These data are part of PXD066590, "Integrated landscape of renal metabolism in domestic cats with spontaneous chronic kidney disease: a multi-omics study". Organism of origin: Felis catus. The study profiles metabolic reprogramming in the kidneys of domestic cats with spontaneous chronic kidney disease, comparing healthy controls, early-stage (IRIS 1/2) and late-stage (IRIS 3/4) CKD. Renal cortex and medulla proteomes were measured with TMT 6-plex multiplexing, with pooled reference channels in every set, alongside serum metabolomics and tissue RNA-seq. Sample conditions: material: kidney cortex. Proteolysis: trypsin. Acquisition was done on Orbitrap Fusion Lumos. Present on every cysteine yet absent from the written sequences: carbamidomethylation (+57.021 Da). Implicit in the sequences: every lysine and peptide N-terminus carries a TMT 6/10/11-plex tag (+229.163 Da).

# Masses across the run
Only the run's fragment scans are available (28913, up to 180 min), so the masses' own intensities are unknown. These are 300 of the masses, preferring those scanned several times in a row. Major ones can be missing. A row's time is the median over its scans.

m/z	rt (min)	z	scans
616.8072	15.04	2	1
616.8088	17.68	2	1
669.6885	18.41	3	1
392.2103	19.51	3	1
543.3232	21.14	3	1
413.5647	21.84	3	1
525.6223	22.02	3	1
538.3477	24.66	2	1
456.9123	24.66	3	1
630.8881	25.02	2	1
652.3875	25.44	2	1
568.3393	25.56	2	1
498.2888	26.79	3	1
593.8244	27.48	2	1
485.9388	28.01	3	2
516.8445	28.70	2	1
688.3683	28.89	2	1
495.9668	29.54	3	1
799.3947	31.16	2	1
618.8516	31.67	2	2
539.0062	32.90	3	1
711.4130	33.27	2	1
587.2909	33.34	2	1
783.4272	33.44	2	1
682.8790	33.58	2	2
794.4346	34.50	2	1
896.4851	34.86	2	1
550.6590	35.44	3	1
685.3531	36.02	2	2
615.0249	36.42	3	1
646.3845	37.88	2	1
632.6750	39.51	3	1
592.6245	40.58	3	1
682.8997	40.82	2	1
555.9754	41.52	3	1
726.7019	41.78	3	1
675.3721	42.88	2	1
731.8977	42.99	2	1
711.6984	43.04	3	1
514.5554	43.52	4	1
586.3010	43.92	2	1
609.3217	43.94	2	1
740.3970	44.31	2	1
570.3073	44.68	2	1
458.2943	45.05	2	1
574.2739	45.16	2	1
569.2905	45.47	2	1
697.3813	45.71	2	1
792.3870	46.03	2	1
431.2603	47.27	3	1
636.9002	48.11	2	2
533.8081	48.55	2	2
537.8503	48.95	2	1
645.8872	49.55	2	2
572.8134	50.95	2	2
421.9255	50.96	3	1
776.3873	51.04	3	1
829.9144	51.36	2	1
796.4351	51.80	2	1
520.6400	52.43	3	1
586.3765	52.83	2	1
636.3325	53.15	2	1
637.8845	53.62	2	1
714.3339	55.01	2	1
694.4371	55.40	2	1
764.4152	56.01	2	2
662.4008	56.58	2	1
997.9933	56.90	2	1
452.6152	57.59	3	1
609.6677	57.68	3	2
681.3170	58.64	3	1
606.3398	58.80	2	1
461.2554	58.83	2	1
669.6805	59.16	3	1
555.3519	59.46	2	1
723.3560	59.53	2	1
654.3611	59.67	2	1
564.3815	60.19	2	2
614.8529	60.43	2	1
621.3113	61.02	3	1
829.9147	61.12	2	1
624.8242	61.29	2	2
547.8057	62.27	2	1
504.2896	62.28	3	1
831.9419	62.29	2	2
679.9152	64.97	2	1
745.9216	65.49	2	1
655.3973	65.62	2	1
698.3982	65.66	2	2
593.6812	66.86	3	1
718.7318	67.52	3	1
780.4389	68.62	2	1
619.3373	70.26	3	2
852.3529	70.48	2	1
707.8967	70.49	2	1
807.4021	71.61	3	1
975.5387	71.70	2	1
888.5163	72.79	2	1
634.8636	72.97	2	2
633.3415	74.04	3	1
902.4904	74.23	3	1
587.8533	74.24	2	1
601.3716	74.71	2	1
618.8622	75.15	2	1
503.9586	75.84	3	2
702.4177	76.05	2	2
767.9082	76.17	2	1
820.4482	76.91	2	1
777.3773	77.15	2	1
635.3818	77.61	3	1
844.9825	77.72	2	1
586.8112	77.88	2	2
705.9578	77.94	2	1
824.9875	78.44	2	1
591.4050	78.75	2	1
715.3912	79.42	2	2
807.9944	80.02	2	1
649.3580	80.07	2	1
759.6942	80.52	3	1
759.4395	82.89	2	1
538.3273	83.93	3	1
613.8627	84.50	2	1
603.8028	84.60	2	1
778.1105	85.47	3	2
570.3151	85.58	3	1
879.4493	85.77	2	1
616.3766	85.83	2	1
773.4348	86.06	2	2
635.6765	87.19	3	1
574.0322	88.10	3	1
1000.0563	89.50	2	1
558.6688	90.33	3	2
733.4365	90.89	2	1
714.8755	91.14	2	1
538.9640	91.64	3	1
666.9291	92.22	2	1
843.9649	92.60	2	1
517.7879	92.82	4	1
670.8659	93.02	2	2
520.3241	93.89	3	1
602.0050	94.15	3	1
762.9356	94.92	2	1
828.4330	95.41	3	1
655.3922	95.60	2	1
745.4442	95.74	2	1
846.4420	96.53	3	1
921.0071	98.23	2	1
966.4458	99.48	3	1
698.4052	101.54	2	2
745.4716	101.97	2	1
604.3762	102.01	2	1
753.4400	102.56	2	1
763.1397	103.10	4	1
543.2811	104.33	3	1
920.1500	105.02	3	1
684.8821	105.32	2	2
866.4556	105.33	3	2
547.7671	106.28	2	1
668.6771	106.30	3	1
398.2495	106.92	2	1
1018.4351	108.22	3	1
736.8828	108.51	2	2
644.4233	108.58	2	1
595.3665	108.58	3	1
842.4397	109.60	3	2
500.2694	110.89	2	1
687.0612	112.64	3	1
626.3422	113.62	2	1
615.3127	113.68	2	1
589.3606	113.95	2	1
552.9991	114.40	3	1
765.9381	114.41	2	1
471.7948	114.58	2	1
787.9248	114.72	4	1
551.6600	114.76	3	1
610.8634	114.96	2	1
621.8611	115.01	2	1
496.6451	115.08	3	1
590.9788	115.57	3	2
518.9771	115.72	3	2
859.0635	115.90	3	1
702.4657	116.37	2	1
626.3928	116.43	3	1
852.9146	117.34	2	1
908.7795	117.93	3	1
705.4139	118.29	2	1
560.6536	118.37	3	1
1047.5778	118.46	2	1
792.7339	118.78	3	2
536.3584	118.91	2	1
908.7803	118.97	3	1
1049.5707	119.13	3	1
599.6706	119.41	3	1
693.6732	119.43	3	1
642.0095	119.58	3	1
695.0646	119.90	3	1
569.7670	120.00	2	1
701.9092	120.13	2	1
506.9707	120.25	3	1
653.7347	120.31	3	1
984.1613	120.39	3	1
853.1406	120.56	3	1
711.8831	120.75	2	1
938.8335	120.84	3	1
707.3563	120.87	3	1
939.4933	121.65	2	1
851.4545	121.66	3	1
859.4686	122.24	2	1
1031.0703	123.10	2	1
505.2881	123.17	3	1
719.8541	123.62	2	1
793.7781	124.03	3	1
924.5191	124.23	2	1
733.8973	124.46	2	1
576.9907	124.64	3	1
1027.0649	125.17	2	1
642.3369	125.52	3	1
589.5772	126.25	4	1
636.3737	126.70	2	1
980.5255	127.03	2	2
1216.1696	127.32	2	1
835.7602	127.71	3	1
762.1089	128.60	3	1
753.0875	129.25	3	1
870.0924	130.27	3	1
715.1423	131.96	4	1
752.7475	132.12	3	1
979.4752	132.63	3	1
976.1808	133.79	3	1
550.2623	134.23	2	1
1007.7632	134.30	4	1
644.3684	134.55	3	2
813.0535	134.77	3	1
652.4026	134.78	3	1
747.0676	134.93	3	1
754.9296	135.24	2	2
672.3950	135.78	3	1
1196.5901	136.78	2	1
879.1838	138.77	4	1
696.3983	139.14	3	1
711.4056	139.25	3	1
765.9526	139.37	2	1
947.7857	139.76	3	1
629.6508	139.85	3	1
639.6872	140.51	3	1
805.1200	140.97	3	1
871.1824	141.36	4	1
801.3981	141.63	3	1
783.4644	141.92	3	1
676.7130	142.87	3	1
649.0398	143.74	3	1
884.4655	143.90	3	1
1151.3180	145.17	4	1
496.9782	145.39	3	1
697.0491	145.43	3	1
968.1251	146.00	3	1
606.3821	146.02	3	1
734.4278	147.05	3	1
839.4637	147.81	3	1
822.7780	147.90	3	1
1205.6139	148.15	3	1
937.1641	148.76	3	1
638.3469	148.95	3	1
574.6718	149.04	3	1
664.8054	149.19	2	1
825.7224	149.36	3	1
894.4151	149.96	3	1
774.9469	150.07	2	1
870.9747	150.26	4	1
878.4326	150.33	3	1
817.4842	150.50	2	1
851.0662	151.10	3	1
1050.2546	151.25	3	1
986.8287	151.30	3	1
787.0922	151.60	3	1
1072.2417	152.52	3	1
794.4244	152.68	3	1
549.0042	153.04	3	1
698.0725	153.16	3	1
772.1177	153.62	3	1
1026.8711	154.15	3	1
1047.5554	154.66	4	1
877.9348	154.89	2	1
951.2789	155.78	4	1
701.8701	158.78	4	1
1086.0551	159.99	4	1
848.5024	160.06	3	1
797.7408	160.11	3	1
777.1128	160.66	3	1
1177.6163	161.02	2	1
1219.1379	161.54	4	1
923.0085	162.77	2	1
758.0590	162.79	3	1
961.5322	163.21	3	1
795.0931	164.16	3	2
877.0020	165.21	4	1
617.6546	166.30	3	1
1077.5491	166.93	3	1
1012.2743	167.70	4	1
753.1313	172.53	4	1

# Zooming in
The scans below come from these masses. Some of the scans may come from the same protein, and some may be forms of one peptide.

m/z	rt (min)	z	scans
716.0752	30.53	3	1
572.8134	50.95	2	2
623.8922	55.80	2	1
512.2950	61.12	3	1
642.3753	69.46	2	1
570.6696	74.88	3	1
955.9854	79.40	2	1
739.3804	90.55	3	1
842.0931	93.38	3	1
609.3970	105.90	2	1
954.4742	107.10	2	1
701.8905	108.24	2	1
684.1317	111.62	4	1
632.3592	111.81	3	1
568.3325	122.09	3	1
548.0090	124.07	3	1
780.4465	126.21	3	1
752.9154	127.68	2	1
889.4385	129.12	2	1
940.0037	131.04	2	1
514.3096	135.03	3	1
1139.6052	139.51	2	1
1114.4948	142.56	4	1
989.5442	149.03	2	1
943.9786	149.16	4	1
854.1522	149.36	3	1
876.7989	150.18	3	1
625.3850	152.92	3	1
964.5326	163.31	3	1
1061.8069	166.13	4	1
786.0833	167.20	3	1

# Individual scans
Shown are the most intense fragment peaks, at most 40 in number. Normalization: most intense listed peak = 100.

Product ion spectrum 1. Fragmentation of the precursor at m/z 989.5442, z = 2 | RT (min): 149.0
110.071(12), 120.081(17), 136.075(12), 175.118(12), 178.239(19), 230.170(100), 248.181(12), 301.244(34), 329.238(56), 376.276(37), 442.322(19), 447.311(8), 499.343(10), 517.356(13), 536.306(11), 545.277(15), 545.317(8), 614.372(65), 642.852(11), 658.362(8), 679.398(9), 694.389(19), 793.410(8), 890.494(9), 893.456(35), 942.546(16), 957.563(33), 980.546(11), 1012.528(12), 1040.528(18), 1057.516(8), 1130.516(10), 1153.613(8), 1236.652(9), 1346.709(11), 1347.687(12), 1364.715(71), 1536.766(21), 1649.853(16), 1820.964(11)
Interpreted peaks: y1 = 175.118, y6 = 694.389, y11 = 1236.652, y12 = 1364.715, y14 = 1536.766, y15 = 1649.853, b1 = 329.238, b2 = 442.322, b3 = 499.343, b4 = 614.372, b7 = 942.546, y12-H2O = 1346.709, y12-NH3 = 1347.687, a1 = 301.244, precursor-H2O++ = 980.546, Imm-F = 120.081, tag ion = 230.170
First choice: VIGN(deam)QSLVNELAFTSR
Probability: 0.99
Protein: Enoyl-CoA hydratase 1 (ECH1, A0ABI8AAK7)

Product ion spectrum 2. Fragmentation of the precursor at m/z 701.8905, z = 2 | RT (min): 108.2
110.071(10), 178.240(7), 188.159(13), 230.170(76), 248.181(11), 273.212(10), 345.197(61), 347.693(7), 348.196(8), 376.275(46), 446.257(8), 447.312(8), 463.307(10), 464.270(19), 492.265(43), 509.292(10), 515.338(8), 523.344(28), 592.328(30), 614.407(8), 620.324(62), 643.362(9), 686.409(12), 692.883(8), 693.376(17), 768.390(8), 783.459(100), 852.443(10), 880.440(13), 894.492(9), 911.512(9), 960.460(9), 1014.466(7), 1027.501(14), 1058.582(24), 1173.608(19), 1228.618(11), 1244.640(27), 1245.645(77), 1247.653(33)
Interpreted peaks: y1 = 376.275, y2 = 523.344, y3 = 686.409, y4 = 783.459, y5 = 911.512, y6 = 1058.582, b1 = 345.197, b2 = 492.265, b3 = 620.324, b5 = 880.440, b6 = 1027.501, y5-NH3 = 894.492, a2 = 464.270, a3 = 592.328, a5 = 852.443, precursor-H2O++ = 692.883, precursor-NH3++ = 693.376, tag ion = 230.170
First choice: DFQPYFK
Probability: 0.99
Protein: Peroxiredoxin-like 2A (PRXL2A, A0ABI7Z931)

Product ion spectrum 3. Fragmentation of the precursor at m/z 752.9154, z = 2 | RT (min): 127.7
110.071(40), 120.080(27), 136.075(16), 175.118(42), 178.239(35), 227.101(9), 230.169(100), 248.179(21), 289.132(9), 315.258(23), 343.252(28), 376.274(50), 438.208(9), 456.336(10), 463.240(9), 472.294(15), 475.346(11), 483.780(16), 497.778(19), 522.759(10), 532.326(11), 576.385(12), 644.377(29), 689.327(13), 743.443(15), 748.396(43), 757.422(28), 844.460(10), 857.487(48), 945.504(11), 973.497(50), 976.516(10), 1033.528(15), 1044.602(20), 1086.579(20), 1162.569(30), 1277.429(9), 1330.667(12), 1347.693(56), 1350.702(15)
Interpreted peaks: y1 = 175.118, y4 = 532.326, y6 = 748.396, y8 = 976.516, y9 = 1033.528, y10 = 1162.569, b1 = 343.252, b2 = 472.294, b5 = 757.422, b6 = 844.460, b7 = 973.497, b8 = 1086.579, y2-NH3 = 289.132, a1 = 315.258, a7 = 945.504, tag ion = 230.169
First choice: IEGLDSEIIMR
Probability: 0.99
Protein: Vacuolar protein sorting 13 homolog A (VPS13A, A0ABI7YWS2)
Further peaks fit a co-eluting peptide: VSLDVNHFAPEELTVK/3 at m/z 752.76, with y1 = 376.274, y3 = 576.385, b4 = 644.377, b5 = 743.443, b6 = 857.487, y7 = 1044.602

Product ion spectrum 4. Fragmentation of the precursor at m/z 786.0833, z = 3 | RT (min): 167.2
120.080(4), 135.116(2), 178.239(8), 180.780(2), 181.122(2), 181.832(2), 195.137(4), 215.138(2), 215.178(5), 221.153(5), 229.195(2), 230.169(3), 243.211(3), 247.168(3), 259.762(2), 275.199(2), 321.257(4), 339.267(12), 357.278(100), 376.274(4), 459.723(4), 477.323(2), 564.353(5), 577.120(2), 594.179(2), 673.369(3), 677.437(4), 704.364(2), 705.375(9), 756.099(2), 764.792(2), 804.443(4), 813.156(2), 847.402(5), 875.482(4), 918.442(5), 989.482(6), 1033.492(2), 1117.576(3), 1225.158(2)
Interpreted peaks: y1 = 376.274, y2 = 477.323, y3 = 564.353, y4 = 677.437, b5 = 847.402, b6 = 918.442, b7 = 989.482, Imm-F = 120.080, tag ion = 230.169
First choice: EDMLEAAFTLAEEISTK
Probability: 0.90
Protein: Enoyl-CoA hydratase 1 (ECH1, A0ABI8AAK7)

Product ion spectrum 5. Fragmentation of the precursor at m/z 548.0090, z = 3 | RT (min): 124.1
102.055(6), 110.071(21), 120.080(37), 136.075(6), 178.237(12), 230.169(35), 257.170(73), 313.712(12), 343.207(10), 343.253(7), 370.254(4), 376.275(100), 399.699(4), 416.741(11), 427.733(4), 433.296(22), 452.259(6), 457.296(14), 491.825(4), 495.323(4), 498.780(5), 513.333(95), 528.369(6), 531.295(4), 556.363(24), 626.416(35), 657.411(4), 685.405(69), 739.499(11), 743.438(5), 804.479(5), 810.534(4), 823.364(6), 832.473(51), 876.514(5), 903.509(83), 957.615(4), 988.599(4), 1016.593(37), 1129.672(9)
Interpreted peaks: y1 = 376.275, y2 = 513.333, y2++ = 257.170, y3 = 626.416, y3++ = 313.712, y4 = 739.499, y4++ = 370.254, y5 = 810.534, b1 = 343.253, b2 = 457.296, b3 = 556.363, b4 = 685.405, b5 = 832.473, b6 = 903.509, b7 = 1016.593, b8 = 1129.672, y2-H2O = 495.323, a3 = 528.369, a4 = 657.411, a5 = 804.479, a7 = 988.599, Imm-E = 102.055, Imm-H = 110.071, Imm-F = 120.080, tag ion = 230.169
First choice: LNVEFALIHK
Probability: 0.99
Protein: ribose-phosphate diphosphokinase (PRPS2, A0ABI7VWH9)

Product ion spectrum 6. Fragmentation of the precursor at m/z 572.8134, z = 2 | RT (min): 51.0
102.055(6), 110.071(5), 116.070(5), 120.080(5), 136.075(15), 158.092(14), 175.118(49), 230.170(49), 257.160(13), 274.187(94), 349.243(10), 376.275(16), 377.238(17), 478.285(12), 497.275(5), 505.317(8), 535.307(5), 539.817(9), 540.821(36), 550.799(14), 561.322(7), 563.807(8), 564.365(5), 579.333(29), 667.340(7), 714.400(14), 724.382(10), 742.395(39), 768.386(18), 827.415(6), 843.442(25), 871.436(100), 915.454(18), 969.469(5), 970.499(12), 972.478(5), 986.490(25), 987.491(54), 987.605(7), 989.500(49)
Interpreted peaks: y1 = 175.118, y2 = 274.187, y5 = 667.340, y6 = 768.386, b1 = 377.238, b2 = 478.285, b3 = 579.333, b4 = 742.395, b5 = 871.436, b6 = 970.499, y1-NH3 = 158.092, y2-NH3 = 257.160, b3-H2O = 561.322, b4-H2O = 724.382, a1 = 349.243, a4 = 714.400, a5 = 843.442, precursor-H2O++ = 563.807, Imm-E = 102.055, Imm-F = 120.080, Imm-Y = 136.075, tag ion = 230.170
First choice: FTTYEVR
Probability: 0.99
Protein: PX domain-containing protein (SNX12, A0ABI7WV40)

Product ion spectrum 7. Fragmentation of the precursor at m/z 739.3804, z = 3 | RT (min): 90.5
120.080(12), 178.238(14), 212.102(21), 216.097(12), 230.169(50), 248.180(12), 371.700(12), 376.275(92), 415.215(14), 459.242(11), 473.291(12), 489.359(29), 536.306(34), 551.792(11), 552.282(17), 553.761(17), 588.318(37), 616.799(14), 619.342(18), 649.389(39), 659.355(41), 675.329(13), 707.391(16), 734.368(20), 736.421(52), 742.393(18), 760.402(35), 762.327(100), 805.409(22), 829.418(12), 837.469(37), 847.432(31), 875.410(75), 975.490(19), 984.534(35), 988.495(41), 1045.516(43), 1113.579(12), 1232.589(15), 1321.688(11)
Interpreted peaks: y1 = 376.275, y2 = 489.359, y3 = 649.389, y4 = 736.421, y5 = 837.469, y6 = 984.534, y7 = 1113.579, b3 = 473.291, b4 = 588.318, b5 = 659.355, b6 = 760.402, b7 = 847.432, b8 = 975.490, b10 = 1232.589, b6-H2O = 742.393, b7-H2O = 829.418, internal SQ = 216.097, Imm-F = 120.080, tag ion = 230.169
First choice: VGSDATSQQEFTSCLK
Probability: 0.99
Protein: Peroxisomal biogenesis factor 19 (PEX19, A0ABI7WXI1)
Further peaks fit a co-eluting peptide: EQCDLLGPGM(ox)ADM(ox)CK/3 at m/z 739.01, with y2 = 536.306, b4 = 762.327, b5 = 875.410, b6 = 988.495, b7 = 1045.516

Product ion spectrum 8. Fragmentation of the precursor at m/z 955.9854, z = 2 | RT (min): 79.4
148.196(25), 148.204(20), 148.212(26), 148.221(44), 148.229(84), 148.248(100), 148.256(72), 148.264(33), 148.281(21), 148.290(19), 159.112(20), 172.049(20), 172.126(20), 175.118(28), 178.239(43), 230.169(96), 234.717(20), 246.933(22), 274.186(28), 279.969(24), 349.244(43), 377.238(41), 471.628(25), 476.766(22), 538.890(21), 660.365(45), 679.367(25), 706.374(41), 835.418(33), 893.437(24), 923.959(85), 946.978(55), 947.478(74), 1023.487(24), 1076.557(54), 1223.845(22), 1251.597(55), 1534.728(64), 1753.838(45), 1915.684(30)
Interpreted peaks: y1 = 175.118, y2 = 274.186, y6 = 660.365, y10 = 1076.557, y14 = 1534.728, b1 = 377.238, b4 = 706.374, b5 = 835.418, b7 = 1023.487, b9 = 1251.597, a1 = 349.244, precursor-H2O++ = 946.978, precursor-NH3++ = 947.478, tag ion = 230.169
First choice: FSNQETSVEIGESVR
Probability: 0.99
Protein: ribose-phosphate diphosphokinase (PRPS2, A0ABI7VWH9)

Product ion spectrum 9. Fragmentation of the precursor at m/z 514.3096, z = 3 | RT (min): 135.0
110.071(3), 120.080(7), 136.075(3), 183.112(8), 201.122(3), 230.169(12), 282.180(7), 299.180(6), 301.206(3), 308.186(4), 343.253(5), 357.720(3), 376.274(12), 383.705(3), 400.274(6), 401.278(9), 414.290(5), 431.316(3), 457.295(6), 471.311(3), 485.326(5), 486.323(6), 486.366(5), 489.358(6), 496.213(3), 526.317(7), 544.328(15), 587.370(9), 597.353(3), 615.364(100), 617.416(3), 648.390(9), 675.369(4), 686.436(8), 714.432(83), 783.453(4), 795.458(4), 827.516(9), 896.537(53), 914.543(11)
Interpreted peaks: y1 = 376.274, y2 = 489.358, y3 = 617.416, b1 = 301.206, b2 = 414.290, b3 = 485.326, b4 = 648.390, b5 = 795.458, Imm-F = 120.080, Imm-Y = 136.075, tag ion = 230.169
First choice: ALAYFEQLK
Probability: 0.90
Protein: Exportin-T (XPOT, A0ABI7XVN6)

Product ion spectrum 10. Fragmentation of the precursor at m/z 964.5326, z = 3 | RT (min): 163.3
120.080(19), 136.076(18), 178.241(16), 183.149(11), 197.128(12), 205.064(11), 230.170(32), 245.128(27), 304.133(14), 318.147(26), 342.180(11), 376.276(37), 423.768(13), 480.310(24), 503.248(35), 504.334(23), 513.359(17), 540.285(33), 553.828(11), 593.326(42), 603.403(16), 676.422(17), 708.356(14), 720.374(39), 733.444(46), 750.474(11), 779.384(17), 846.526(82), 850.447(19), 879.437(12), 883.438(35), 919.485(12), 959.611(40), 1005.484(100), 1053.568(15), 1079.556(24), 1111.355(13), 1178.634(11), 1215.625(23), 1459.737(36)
Interpreted peaks: y1 = 376.276, y3 = 593.326, y4 = 708.356, y5 = 779.384, y7 = 1005.484, y7++ = 503.248, y9 = 1215.625, y11 = 1459.737, b3 = 513.359, b4 = 676.422, b5 = 733.444, b6 = 846.526, b7 = 959.611, internal VP = 197.128, internal M(ox)G = 205.064, internal PF = 245.128, internal M(ox)GV = 304.133, internal LM(ox)G = 318.147, internal PFP = 342.180, Imm-F = 120.080, Imm-Y = 136.076, tag ion = 230.170
First choice: ALVYGILM(ox)GVAVPFPIPEADGCK
Probability: 0.99
Protein: NPC intracellular cholesterol transporter 2 (NPC2, M3X1L5)

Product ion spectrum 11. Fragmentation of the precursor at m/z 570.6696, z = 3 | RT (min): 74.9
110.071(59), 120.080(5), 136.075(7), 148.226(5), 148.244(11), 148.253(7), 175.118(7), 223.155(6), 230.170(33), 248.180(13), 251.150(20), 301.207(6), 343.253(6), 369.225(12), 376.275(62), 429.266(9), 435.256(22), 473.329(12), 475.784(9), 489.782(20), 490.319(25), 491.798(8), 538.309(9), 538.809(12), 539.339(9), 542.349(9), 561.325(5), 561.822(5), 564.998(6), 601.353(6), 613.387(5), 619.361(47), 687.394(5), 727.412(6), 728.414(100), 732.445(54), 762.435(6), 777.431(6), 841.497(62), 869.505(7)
Interpreted peaks: y1 = 376.275, y2 = 490.319, y3 = 619.361, y4 = 732.445, y5 = 869.505, y5++ = 435.256, y6++ = 491.798, b1 = 301.207, b2 = 429.266, b3 = 542.349, b4 = 613.387, b5 = 728.414, b6 = 841.497, b7++ = 489.782, y3-H2O = 601.353, precursor-NH3+++ = 564.998, internal LH-CO = 223.155, internal LH = 251.150, Imm-H = 110.071, tag ion = 230.170
First choice: AQLADLHLENK
Probability: 0.99
Protein: protein-ribulosamine 3-kinase (FN3KRP, A0ABI7WIG1)

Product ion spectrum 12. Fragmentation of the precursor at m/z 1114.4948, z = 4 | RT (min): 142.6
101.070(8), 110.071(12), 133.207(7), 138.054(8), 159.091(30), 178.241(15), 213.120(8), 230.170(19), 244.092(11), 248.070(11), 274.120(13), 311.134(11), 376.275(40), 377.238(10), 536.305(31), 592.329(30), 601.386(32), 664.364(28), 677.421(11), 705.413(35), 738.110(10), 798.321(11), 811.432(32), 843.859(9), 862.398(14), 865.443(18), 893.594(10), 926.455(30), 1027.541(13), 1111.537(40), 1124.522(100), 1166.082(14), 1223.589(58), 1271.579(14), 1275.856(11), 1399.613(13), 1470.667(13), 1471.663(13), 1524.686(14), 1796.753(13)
Interpreted peaks: y1 = 376.275, y2 = 536.305, y3 = 664.364, y4 = 811.432, y5 = 926.455, y7 = 1111.537, y8 = 1271.579, y10 = 1470.667, b1 = 377.238, b4 = 592.329, b5 = 705.413, b6 = 865.443, b9 = 1124.522, b10 = 1223.589, b12 = 1524.686, a5 = 677.421, internal DQ = 244.092, internal CS = 248.070, internal IC = 274.120, Imm-Q = 101.070, Imm-W = 159.091, tag ion = 230.170, y10 iso1 = 1471.663
First choice: FGGTICSGDVWDQASCQSPTACLEQAQCGQDFQCK
Probability: 0.90
Protein: MACPF domain-containing protein (C8A, A0ABI8A625)

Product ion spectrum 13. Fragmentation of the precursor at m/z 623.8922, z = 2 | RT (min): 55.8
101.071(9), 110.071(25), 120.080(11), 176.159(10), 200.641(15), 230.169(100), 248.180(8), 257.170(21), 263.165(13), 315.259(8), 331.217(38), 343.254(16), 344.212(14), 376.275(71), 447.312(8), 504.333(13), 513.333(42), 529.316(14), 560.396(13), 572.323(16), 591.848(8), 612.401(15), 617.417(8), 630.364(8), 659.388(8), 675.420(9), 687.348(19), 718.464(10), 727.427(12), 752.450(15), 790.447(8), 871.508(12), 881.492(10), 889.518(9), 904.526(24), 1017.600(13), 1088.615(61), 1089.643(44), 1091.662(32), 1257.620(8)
Interpreted peaks: y1 = 376.275, y2 = 504.333, y3 = 617.417, y4 = 718.464, y6 = 904.526, b1 = 343.254, b3 = 529.316, b4 = 630.364, b6 = 871.508, a1 = 315.259, Imm-Q = 101.071, tag ion = 230.169
First choice: LGETLQK
Probability: 0.99
Protein: protein-ribulosamine 3-kinase (FN3KRP, A0ABI7WIG1)

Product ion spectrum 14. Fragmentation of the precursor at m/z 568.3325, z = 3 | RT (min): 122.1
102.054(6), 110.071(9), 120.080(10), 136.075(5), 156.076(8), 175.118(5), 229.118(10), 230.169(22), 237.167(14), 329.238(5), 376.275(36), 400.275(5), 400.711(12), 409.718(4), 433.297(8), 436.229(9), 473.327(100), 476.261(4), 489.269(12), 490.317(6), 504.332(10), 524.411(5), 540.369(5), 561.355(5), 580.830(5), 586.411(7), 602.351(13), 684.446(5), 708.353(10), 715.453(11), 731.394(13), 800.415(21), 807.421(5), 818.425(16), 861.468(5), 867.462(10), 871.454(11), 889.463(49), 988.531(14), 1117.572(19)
Interpreted peaks: y1 = 376.275, y2 = 473.327, y2++ = 237.167, y3 = 586.411, y4 = 715.453, b1 = 329.238, b2 = 489.269, b3 = 602.351, b4 = 731.394, b5 = 818.425, b6 = 889.463, b7 = 988.531, b8 = 1117.572, b5-H2O = 800.415, b6-H2O = 871.454, a6 = 861.468, internal VE = 229.118, Imm-E = 102.054, tag ion = 230.169
First choice: VCLESAVELPK
Probability: 0.99
Protein: Lys-63-specific deubiquitinase (BRCC3, A0ABI7VXB3)

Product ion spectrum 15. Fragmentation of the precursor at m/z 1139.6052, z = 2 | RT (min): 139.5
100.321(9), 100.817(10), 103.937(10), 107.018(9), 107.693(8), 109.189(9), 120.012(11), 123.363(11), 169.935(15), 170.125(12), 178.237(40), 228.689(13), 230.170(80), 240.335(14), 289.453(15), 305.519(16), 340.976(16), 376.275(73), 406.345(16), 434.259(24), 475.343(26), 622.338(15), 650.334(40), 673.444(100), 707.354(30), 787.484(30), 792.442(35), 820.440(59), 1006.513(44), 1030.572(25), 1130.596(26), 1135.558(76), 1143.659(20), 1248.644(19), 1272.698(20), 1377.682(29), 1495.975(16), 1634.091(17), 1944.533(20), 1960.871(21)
Interpreted peaks: y1 = 376.275, y2 = 475.343, y4 = 673.444, y5 = 787.484, y7 = 1030.572, y8 = 1143.659, y9 = 1272.698, b2 = 434.259, b4 = 650.334, b5 = 707.354, b6 = 820.440, b7 = 1006.513, b8 = 1135.558, b9 = 1248.644, b10 = 1377.682, a4 = 622.338, a6 = 792.442, precursor-H2O++ = 1130.596, tag ion = 230.170
First choice: GFSEGLWEIENNPTVK
Probability: 0.99
Protein: PWWP domain-containing protein (HDGF, A0ABI7X3L9)

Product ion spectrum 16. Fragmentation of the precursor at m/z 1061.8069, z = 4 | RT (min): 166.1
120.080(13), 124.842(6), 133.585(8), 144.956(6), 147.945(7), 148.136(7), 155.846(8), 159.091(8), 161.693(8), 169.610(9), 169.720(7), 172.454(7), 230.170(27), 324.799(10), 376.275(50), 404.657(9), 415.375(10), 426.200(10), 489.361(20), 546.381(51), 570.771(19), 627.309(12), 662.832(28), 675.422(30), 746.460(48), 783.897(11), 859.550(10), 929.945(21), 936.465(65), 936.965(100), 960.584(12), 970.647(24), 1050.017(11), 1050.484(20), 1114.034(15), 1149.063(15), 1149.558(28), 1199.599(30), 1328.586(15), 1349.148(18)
Interpreted peaks: y1 = 376.275, y2 = 489.361, y3 = 546.381, y4 = 675.422, y5 = 746.460, y6 = 859.550, y7 = 960.584, b7 = 1050.484, b9 = 1328.586, b11++ = 936.465, b15++ = 1149.063, internal PQEA = 426.200, Imm-F = 120.080, Imm-W = 159.091, tag ion = 230.170, b11++ iso1 = 936.965, b15++ iso1 = 1149.558
First choice: EMLMNSDMFWKPQEAVQGDVGSFVVTLAEGLK
Probability: 0.90
Protein: 2-hydroxyacyl-CoA lyase 2 (ILVBL, A0ABI7ZW44)

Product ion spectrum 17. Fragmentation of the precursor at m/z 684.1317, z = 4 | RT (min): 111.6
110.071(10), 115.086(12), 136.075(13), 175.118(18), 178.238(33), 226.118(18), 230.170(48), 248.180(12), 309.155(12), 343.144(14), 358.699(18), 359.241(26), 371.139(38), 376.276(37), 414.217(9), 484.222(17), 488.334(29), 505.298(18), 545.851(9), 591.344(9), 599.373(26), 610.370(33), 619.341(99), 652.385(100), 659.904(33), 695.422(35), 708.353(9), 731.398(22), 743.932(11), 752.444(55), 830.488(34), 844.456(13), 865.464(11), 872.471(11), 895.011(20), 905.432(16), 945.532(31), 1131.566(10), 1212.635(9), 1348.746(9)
Interpreted peaks: y1 = 376.276, y4++ = 488.334, y5++ = 545.851, y6++ = 610.370, y7++ = 659.904, y8++ = 695.422, y9++ = 752.444, y11++ = 830.488, y12++ = 895.011, y13++ = 945.532, b2 = 505.298, b3 = 619.341, b5 = 844.456, b8 = 1131.566, y9-NH3++ = 743.932, a3 = 591.344, internal PQ = 226.118, tag ion = 230.170
First choice: FQNPQTEGVNAVEDEIKK
Probability: 0.99
Protein: AP2-associated protein kinase 1 (AAK1, A0ABI7ZE85)

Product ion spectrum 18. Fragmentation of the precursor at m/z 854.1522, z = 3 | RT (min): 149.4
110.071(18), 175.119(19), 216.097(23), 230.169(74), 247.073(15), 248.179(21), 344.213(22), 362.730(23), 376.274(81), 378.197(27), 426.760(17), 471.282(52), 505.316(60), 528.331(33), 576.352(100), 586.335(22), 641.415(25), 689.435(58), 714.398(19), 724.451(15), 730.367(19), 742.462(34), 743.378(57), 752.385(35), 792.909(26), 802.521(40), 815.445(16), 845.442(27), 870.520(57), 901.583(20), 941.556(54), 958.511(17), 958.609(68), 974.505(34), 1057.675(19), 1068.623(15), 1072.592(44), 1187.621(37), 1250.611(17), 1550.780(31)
Interpreted peaks: y1 = 376.274, y2 = 505.316, y3 = 576.352, y4 = 689.435, y5 = 802.521, y6 = 901.583, y7 = 958.609, y8 = 1057.675, b3 = 528.331, b4 = 641.415, b5 = 742.462, b6 = 870.520, b7 = 941.556, b8 = 1072.592, b9 = 1187.621, b5-H2O = 724.451, internal TN = 216.097, internal MD = 247.073, tag ion = 230.169
First choice: AVQLTQAMDTNTVGVLLAEK
Probability: 0.99
Protein: Protein transport protein Sec31A (SEC31A, A0ABI7YAX8)

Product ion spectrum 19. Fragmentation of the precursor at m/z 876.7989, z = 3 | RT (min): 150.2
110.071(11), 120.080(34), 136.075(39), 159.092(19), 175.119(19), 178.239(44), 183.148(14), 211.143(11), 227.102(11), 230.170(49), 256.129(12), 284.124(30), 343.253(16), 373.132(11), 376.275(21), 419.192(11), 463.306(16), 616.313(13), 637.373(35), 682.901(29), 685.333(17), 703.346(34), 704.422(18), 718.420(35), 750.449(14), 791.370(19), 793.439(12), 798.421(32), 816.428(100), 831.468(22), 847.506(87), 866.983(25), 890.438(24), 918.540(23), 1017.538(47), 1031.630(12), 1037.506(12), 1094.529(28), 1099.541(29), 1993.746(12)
Interpreted peaks: y1 = 376.275, y2 = 463.306, y4 = 637.373, y5 = 750.449, y6 = 847.506, y7 = 918.540, y8 = 1031.630, b4 = 616.313, b5 = 703.346, b6 = 816.428, b9 = 1099.541, b5-H2O = 685.333, b6-H2O = 798.421, internal IP-CO = 183.148, internal IP = 211.143, internal PGE = 284.124, Imm-F = 120.080, Imm-Y = 136.075, tag ion = 230.170
First choice: DDGVSIPGEYTSFLAPISSSK
Probability: 0.99
Protein: Protein arginine N-methyltransferase 5 (PRMT5, A0ABI7XKM1)

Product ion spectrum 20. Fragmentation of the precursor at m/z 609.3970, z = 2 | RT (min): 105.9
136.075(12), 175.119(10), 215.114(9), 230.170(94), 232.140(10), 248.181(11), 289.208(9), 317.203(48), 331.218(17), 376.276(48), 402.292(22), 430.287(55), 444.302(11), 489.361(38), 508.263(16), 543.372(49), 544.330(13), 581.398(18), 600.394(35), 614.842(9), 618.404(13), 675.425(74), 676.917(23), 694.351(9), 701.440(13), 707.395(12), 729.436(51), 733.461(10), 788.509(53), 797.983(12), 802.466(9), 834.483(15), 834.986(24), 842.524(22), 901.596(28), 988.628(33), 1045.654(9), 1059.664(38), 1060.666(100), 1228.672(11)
Interpreted peaks: y1 = 376.276, y2 = 489.361, y3 = 618.404, y4 = 675.425, y5 = 788.509, y6 = 901.596, b1 = 317.203, b2 = 430.287, b3 = 543.372, b4 = 600.394, b5 = 729.436, b6 = 842.524, a1 = 289.208, a2 = 402.292, a5 = 701.440, tag ion = 230.170
First choice: SILGELK
Probability: 0.95
Protein: X-prolyl aminopeptidase 1 (XPNPEP1, A0ABI7W044)

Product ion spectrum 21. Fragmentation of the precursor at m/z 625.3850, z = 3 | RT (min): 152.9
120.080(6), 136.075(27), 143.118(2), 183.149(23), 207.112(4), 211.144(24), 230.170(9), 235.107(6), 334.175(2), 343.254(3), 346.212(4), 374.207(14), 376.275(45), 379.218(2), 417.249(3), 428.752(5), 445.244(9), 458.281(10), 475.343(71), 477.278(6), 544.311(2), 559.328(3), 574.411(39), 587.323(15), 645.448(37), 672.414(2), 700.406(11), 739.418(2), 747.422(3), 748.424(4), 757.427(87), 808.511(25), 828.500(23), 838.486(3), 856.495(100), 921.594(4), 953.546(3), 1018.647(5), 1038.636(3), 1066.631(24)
Interpreted peaks: y1 = 376.275, y2 = 475.343, y3 = 574.411, y4 = 645.448, y5 = 808.511, y6 = 921.594, y7 = 1018.647, b1 = 343.254, b2 = 458.281, b3 = 587.323, b4 = 700.406, b5 = 757.427, b6 = 856.495, b7 = 953.546, b8 = 1066.631, b5-H2O = 739.418, b6-H2O = 838.486, a3 = 559.328, a4 = 672.414, a6 = 828.500, a8 = 1038.636, internal PL-CO = 183.149, internal YA-CO = 207.112, internal PL = 211.144, internal YA = 235.107, internal YAV = 334.175, internal PLY = 374.207, internal PLYA = 445.244, internal PLYAV = 544.311, Imm-Y = 136.075, tag ion = 230.170
First choice: LDELGVPLYAVVK
Probability: 0.99
Protein: Peroxiredoxin-like 2A (PRXL2A, A0ABI7Z931)

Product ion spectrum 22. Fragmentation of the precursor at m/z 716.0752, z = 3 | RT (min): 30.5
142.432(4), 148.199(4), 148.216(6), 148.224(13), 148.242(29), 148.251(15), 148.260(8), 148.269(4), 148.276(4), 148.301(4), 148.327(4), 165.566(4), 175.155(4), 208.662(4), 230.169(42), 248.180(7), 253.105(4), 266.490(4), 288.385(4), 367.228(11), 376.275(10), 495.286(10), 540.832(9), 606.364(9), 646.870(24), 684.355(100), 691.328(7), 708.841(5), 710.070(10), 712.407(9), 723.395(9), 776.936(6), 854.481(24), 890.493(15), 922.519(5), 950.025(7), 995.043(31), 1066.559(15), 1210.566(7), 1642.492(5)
Interpreted peaks: y1 = 376.275, y3 = 606.364, y5 = 854.481, y7 = 1066.559, y8++ = 712.407, y9++ = 776.936, y11++ = 890.493, b1 = 367.228, b2 = 495.286, b4 = 723.395, b5++ = 540.832, b7++ = 646.870, precursor-H2O+++ = 710.070, tag ion = 230.169
First choice: HQVEKPDTFTEK
Probability: 0.99
Protein: Vacuolar protein sorting 13 homolog A (VPS13A, A0ABI7YWS2)

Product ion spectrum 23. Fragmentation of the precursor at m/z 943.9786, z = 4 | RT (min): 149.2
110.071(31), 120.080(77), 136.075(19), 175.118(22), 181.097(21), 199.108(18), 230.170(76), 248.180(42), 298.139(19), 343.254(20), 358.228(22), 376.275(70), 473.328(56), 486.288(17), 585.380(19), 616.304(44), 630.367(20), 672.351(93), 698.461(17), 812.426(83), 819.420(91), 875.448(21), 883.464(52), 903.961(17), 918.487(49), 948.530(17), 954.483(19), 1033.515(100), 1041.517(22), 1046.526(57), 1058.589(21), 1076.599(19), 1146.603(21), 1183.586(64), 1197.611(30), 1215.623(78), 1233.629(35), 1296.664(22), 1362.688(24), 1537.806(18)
Interpreted peaks: y1 = 175.118, y5 = 616.304, y7 = 812.426, y8 = 883.464, y9 = 1046.526, y10 = 1183.586, y11 = 1296.664, y14 = 1537.806, y16++ = 875.448, y17++ = 903.961, y18++ = 954.483, y20++ = 1041.517, b1 = 358.228, b2 = 486.288, b4 = 672.351, b5 = 819.420, b6 = 918.487, b7 = 1033.515, b8 = 1146.603, b9 = 1233.629, b9-H2O = 1215.623, b10-H2O = 1362.688, internal PT-H2O = 181.097, internal PT = 199.108, Imm-H = 110.071, Imm-F = 120.080, Imm-Y = 136.075, tag ion = 230.170
First choice: QQADFVDLSFPTISSTGPN(deam)GAIIHYAPVPETNR
Probability: 0.95
Protein: X-prolyl aminopeptidase 1 (XPNPEP1, A0ABI7W044)

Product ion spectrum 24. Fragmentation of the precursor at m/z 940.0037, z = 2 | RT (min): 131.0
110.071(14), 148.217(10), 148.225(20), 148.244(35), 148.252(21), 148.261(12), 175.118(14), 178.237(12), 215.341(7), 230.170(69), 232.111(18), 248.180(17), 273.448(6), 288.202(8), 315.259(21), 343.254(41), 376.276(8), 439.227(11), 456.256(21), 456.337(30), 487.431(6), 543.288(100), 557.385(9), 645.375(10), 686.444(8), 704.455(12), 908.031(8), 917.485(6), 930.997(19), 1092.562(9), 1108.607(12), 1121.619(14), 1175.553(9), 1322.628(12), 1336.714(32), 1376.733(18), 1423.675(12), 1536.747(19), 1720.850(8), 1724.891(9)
Interpreted peaks: y1 = 175.118, y4 = 456.256, y5 = 543.288, y11 = 1175.553, y12 = 1322.628, y13 = 1423.675, y14 = 1536.747, b1 = 343.254, b2 = 456.337, b3 = 557.385, b4 = 704.455, b8 = 1108.607, b10 = 1336.714, y4-NH3 = 439.227, b4-H2O = 686.444, a1 = 315.259, precursor-H2O++ = 930.997, tag ion = 230.170
First choice: LLTFTSSELDSPPSR
Probability: 0.99
Protein: Transmembrane protein 192 (TMEM192, A0ABI7X4A6)

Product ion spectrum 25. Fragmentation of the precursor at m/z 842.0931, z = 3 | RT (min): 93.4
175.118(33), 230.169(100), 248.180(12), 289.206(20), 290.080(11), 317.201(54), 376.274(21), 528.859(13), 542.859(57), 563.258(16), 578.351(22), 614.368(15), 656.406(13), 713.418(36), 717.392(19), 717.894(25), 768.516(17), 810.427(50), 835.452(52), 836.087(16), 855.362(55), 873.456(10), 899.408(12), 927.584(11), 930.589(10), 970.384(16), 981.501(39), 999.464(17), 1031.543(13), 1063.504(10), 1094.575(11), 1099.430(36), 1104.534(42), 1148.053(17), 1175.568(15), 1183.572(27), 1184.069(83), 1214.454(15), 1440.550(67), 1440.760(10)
Interpreted peaks: y1 = 175.118, y4 = 563.258, y6 = 855.362, y7 = 970.384, y8 = 1099.430, y9 = 1214.454, y11 = 1440.550, y12++ = 899.408, y14++ = 999.464, y16++ = 1104.534, b1 = 317.201, b4 = 614.368, b6++ = 542.859, b9++ = 713.418, b11++ = 835.452, b13++ = 981.501, b16++ = 1175.568, a1 = 289.206, precursor-H2O+++ = 836.087, internal CE = 290.080, internal PLSLK = 768.516, tag ion = 230.169
First choice: SPLSLKPEDEDYEVCER
Probability: 0.99
Protein: Vacuolar protein sorting 13 homolog A (VPS13A, A0ABI7YWS2)

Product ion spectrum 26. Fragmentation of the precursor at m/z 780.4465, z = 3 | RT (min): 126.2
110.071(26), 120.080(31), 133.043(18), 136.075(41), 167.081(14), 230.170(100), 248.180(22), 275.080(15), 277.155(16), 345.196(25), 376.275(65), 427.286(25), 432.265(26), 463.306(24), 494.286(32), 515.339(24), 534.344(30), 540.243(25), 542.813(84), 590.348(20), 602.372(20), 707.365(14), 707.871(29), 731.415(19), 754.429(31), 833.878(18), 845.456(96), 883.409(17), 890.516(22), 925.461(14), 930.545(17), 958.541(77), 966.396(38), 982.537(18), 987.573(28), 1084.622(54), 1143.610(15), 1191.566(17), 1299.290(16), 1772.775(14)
Interpreted peaks: y1 = 376.275, y2 = 463.306, y3 = 534.344, y7 = 890.516, y8 = 987.573, y8++ = 494.286, y9 = 1084.622, y9++ = 542.813, b3 = 515.339, b4 = 602.372, b5 = 731.415, b6 = 845.456, b7 = 958.541, y10-H2O++ = 590.348, a7 = 930.545, tag ion = 230.170
First choice: TLASENIPSLPPGGELASK
Probability: 0.99
Protein: protein-serine/threonine phosphatase (RAB21, A0ABI7ZDG1)

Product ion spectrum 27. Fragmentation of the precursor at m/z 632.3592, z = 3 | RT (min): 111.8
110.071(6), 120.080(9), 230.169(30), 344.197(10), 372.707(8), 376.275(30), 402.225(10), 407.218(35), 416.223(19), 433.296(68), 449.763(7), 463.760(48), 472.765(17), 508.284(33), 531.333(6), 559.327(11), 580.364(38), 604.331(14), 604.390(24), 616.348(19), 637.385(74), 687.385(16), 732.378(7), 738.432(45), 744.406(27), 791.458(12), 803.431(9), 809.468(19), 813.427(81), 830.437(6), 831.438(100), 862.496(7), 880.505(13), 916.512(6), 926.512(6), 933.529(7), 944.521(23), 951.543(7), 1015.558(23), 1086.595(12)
Interpreted peaks: y1 = 376.275, y2 = 433.296, y3 = 580.364, y4 = 637.385, y5 = 738.432, y6 = 809.468, y7 = 880.505, y8 = 951.543, b3 = 559.327, b4 = 616.348, b5 = 687.385, b6 = 744.406, b7 = 831.438, b8 = 944.521, b9 = 1015.558, b10 = 1086.595, y6-H2O = 791.458, y7-H2O = 862.496, y8-H2O = 933.529, b7-H2O = 813.427, b8-H2O = 926.512, a3 = 531.333, Imm-F = 120.080, tag ion = 230.169
First choice: TVEGAGSIAAATGFGK
Probability: 0.99
Protein: Alpha-synuclein (SNCA, A0ABI7Y1E3)

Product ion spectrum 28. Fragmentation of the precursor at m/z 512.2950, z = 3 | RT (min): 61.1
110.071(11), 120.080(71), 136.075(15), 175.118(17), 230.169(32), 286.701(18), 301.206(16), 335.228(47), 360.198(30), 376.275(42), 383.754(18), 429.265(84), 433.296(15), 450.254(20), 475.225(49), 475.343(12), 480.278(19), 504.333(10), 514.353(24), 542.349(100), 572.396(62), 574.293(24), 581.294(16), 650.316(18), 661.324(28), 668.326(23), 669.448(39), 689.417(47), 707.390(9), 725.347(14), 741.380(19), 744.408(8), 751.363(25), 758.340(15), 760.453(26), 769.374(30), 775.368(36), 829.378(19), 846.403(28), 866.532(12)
Interpreted peaks: y1 = 376.275, y2 = 475.343, y3 = 572.396, y3++ = 286.701, y4 = 669.448, y4++ = 335.228, y5++ = 383.754, b2 = 450.254, b3 = 581.294, b4 = 668.326, b5 = 769.374, b4-H2O = 650.316, b5-H2O = 751.363, a5 = 741.380, Imm-Y = 136.075, tag ion = 230.169
First choice: GYMSTPPPVK
Probability: 0.99
Protein: Protein FAM210A (FAM210A, A0ABI7WA74)

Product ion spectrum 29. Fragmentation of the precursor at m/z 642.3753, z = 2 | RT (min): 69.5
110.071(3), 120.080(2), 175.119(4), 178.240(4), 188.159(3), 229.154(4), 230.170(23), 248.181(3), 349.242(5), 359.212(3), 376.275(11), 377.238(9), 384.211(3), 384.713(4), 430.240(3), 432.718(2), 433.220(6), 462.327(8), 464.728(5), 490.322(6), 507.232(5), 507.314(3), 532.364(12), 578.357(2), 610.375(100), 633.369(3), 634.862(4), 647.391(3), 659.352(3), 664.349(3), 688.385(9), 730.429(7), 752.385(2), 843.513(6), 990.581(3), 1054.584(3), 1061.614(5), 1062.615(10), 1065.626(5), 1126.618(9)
Interpreted peaks: y1 = 376.275, y2 = 507.314, b1 = 359.212, b4 = 664.349, precursor-H2O++ = 633.369, tag ion = 230.170
First choice: EYAAIMK
Probability: 0.75
Next best: FIM(ox)DGVK (0.15)
Another sequence also explains some of the peaks.
Protein: FGGY carbohydrate kinase domain containing (FGGY, A0ABI7ZLU9), if the peptide is right

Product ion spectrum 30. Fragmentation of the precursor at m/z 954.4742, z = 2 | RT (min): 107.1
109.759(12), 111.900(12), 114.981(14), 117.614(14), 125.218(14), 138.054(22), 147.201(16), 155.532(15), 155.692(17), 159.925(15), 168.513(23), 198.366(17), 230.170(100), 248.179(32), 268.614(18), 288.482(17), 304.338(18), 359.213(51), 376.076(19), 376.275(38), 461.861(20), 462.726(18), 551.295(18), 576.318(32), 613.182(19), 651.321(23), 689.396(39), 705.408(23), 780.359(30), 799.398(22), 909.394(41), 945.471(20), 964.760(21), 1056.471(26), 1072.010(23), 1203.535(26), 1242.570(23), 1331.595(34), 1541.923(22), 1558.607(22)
Interpreted peaks: y1 = 376.275, y4 = 705.408, b1 = 359.213, b3 = 651.321, b4 = 780.359, b5 = 909.394, b6 = 1056.471, b7 = 1203.535, b8 = 1331.595, precursor-H2O++ = 945.471, tag ion = 230.170
First choice: EYEEEFFQNSK
Probability: 0.99
Protein: Dynamin-like GTPase OPA1, mitochondrial (OPA1, A0ABI7ZJL2)

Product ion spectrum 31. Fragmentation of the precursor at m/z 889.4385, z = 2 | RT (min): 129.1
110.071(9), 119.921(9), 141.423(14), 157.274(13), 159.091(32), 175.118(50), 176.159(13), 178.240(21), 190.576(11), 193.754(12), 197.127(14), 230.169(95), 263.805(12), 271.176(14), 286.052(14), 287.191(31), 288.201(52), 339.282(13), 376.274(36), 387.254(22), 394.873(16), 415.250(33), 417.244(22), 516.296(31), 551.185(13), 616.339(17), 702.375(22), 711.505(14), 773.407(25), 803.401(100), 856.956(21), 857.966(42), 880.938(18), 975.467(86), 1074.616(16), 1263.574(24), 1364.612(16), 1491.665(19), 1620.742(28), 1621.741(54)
Interpreted peaks: y1 = 175.118, y2 = 288.201, y3 = 417.244, y6 = 803.401, y12 = 1491.665, b1 = 287.191, b2 = 415.250, b3 = 516.296, b4 = 702.375, b5 = 773.407, b7 = 975.467, y2-NH3 = 271.176, a2 = 387.254, Imm-W = 159.091, tag ion = 230.169
First choice: GQTWASDWAEELR
Probability: 0.99
Protein: 2-hydroxyacyl-CoA lyase 2 (ILVBL, A0ABI7ZW44)

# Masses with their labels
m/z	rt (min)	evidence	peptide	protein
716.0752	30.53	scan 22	HQVEKPDTFTEK	VPS13A
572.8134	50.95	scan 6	FTTYEVR	SNX12
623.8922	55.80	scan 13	LGETLQK	FN3KRP
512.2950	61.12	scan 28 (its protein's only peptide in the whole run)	GYMSTPPPVK	FAM210A (rests on one peptide)
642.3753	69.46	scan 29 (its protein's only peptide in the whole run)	EYAAIMK (uncertain)	FGGY, if the peptide is right (rests on one peptide)
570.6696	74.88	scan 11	AQLADLHLENK	FN3KRP
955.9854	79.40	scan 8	FSNQETSVEIGESVR	PRPS2
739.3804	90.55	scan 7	VGSDATSQQEFTSCLK	PEX19
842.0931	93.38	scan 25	SPLSLKPEDEDYEVCER	VPS13A
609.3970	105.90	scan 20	SILGELK	XPNPEP1
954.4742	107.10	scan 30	EYEEEFFQNSK	OPA1
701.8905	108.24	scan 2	DFQPYFK	PRXL2A
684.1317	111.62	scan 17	FQNPQTEGVNAVEDEIKK	AAK1
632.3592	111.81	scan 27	TVEGAGSIAAATGFGK	SNCA
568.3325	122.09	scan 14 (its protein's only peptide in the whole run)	VCLESAVELPK	BRCC3 (rests on one peptide)
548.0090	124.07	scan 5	LNVEFALIHK	PRPS2
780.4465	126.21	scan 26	TLASENIPSLPPGGELASK	RAB21
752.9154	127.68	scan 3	IEGLDSEIIMR	VPS13A
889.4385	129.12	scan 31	GQTWASDWAEELR	ILVBL
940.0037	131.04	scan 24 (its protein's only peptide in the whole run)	LLTFTSSELDSPPSR	TMEM192 (rests on one peptide)
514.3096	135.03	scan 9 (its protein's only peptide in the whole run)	ALAYFEQLK	XPOT (rests on one peptide)
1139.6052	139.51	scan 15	GFSEGLWEIENNPTVK	HDGF
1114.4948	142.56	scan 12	FGGTICSGDVWDQASCQSPTACLEQAQCGQDFQCK	C8A
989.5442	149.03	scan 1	VIGN(deam)QSLVNELAFTSR	ECH1
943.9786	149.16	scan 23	QQADFVDLSFPTISSTGPN(deam)GAIIHYAPVPETNR	XPNPEP1
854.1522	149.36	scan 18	AVQLTQAMDTNTVGVLLAEK	SEC31A
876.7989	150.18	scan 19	DDGVSIPGEYTSFLAPISSSK	PRMT5
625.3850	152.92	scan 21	LDELGVPLYAVVK	PRXL2A
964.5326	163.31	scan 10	ALVYGILM(ox)GVAVPFPIPEADGCK	NPC2
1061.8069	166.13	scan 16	EMLMNSDMFWKPQEAVQGDVGSFVVTLAEGLK	ILVBL
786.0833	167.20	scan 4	EDMLEAAFTLAEEISTK	ECH1

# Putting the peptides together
- Scans 1 and 4: 2 peptides of Enoyl-CoA hydratase 1 (ECH1, A0ABI8AAK7). These scans cover residues 207-222 and 243-259 of its 320 residues.
- Scans 2 and 21: 2 peptides of Peroxiredoxin-like 2A (PRXL2A, A0ABI7Z931). These scans cover residues 156-168 and 177-183 of its 283 residues.
- Scans 3, 22 and 25: 3 peptides of Vacuolar protein sorting 13 homolog A (VPS13A, A0ABI7YWS2). These scans cover residues 131-142, 1075-1085 and 2062-2078 of its 3204 residues.
- Scans 5 and 8: 2 peptides of ribose-phosphate diphosphokinase (PRPS2, A0ABI7VWH9). These scans cover residues 35-49 and 186-195 of its 319 residues.
- Scans 11 and 13: 2 peptides of protein-ribulosamine 3-kinase (FN3KRP, A0ABI7WIG1). These scans cover residues 105-115 and 117-123 of its 309 residues.
- Scans 16 and 31: 2 peptides of 2-hydroxyacyl-CoA lyase 2 (ILVBL, A0ABI7ZW44). These scans cover residues 410-454 of its 662 residues.
- Scans 20 and 23: 2 peptides of X-prolyl aminopeptidase 1 (XPNPEP1, A0ABI7W044). These scans cover residues 318-324 and 420-452 of its 671 residues.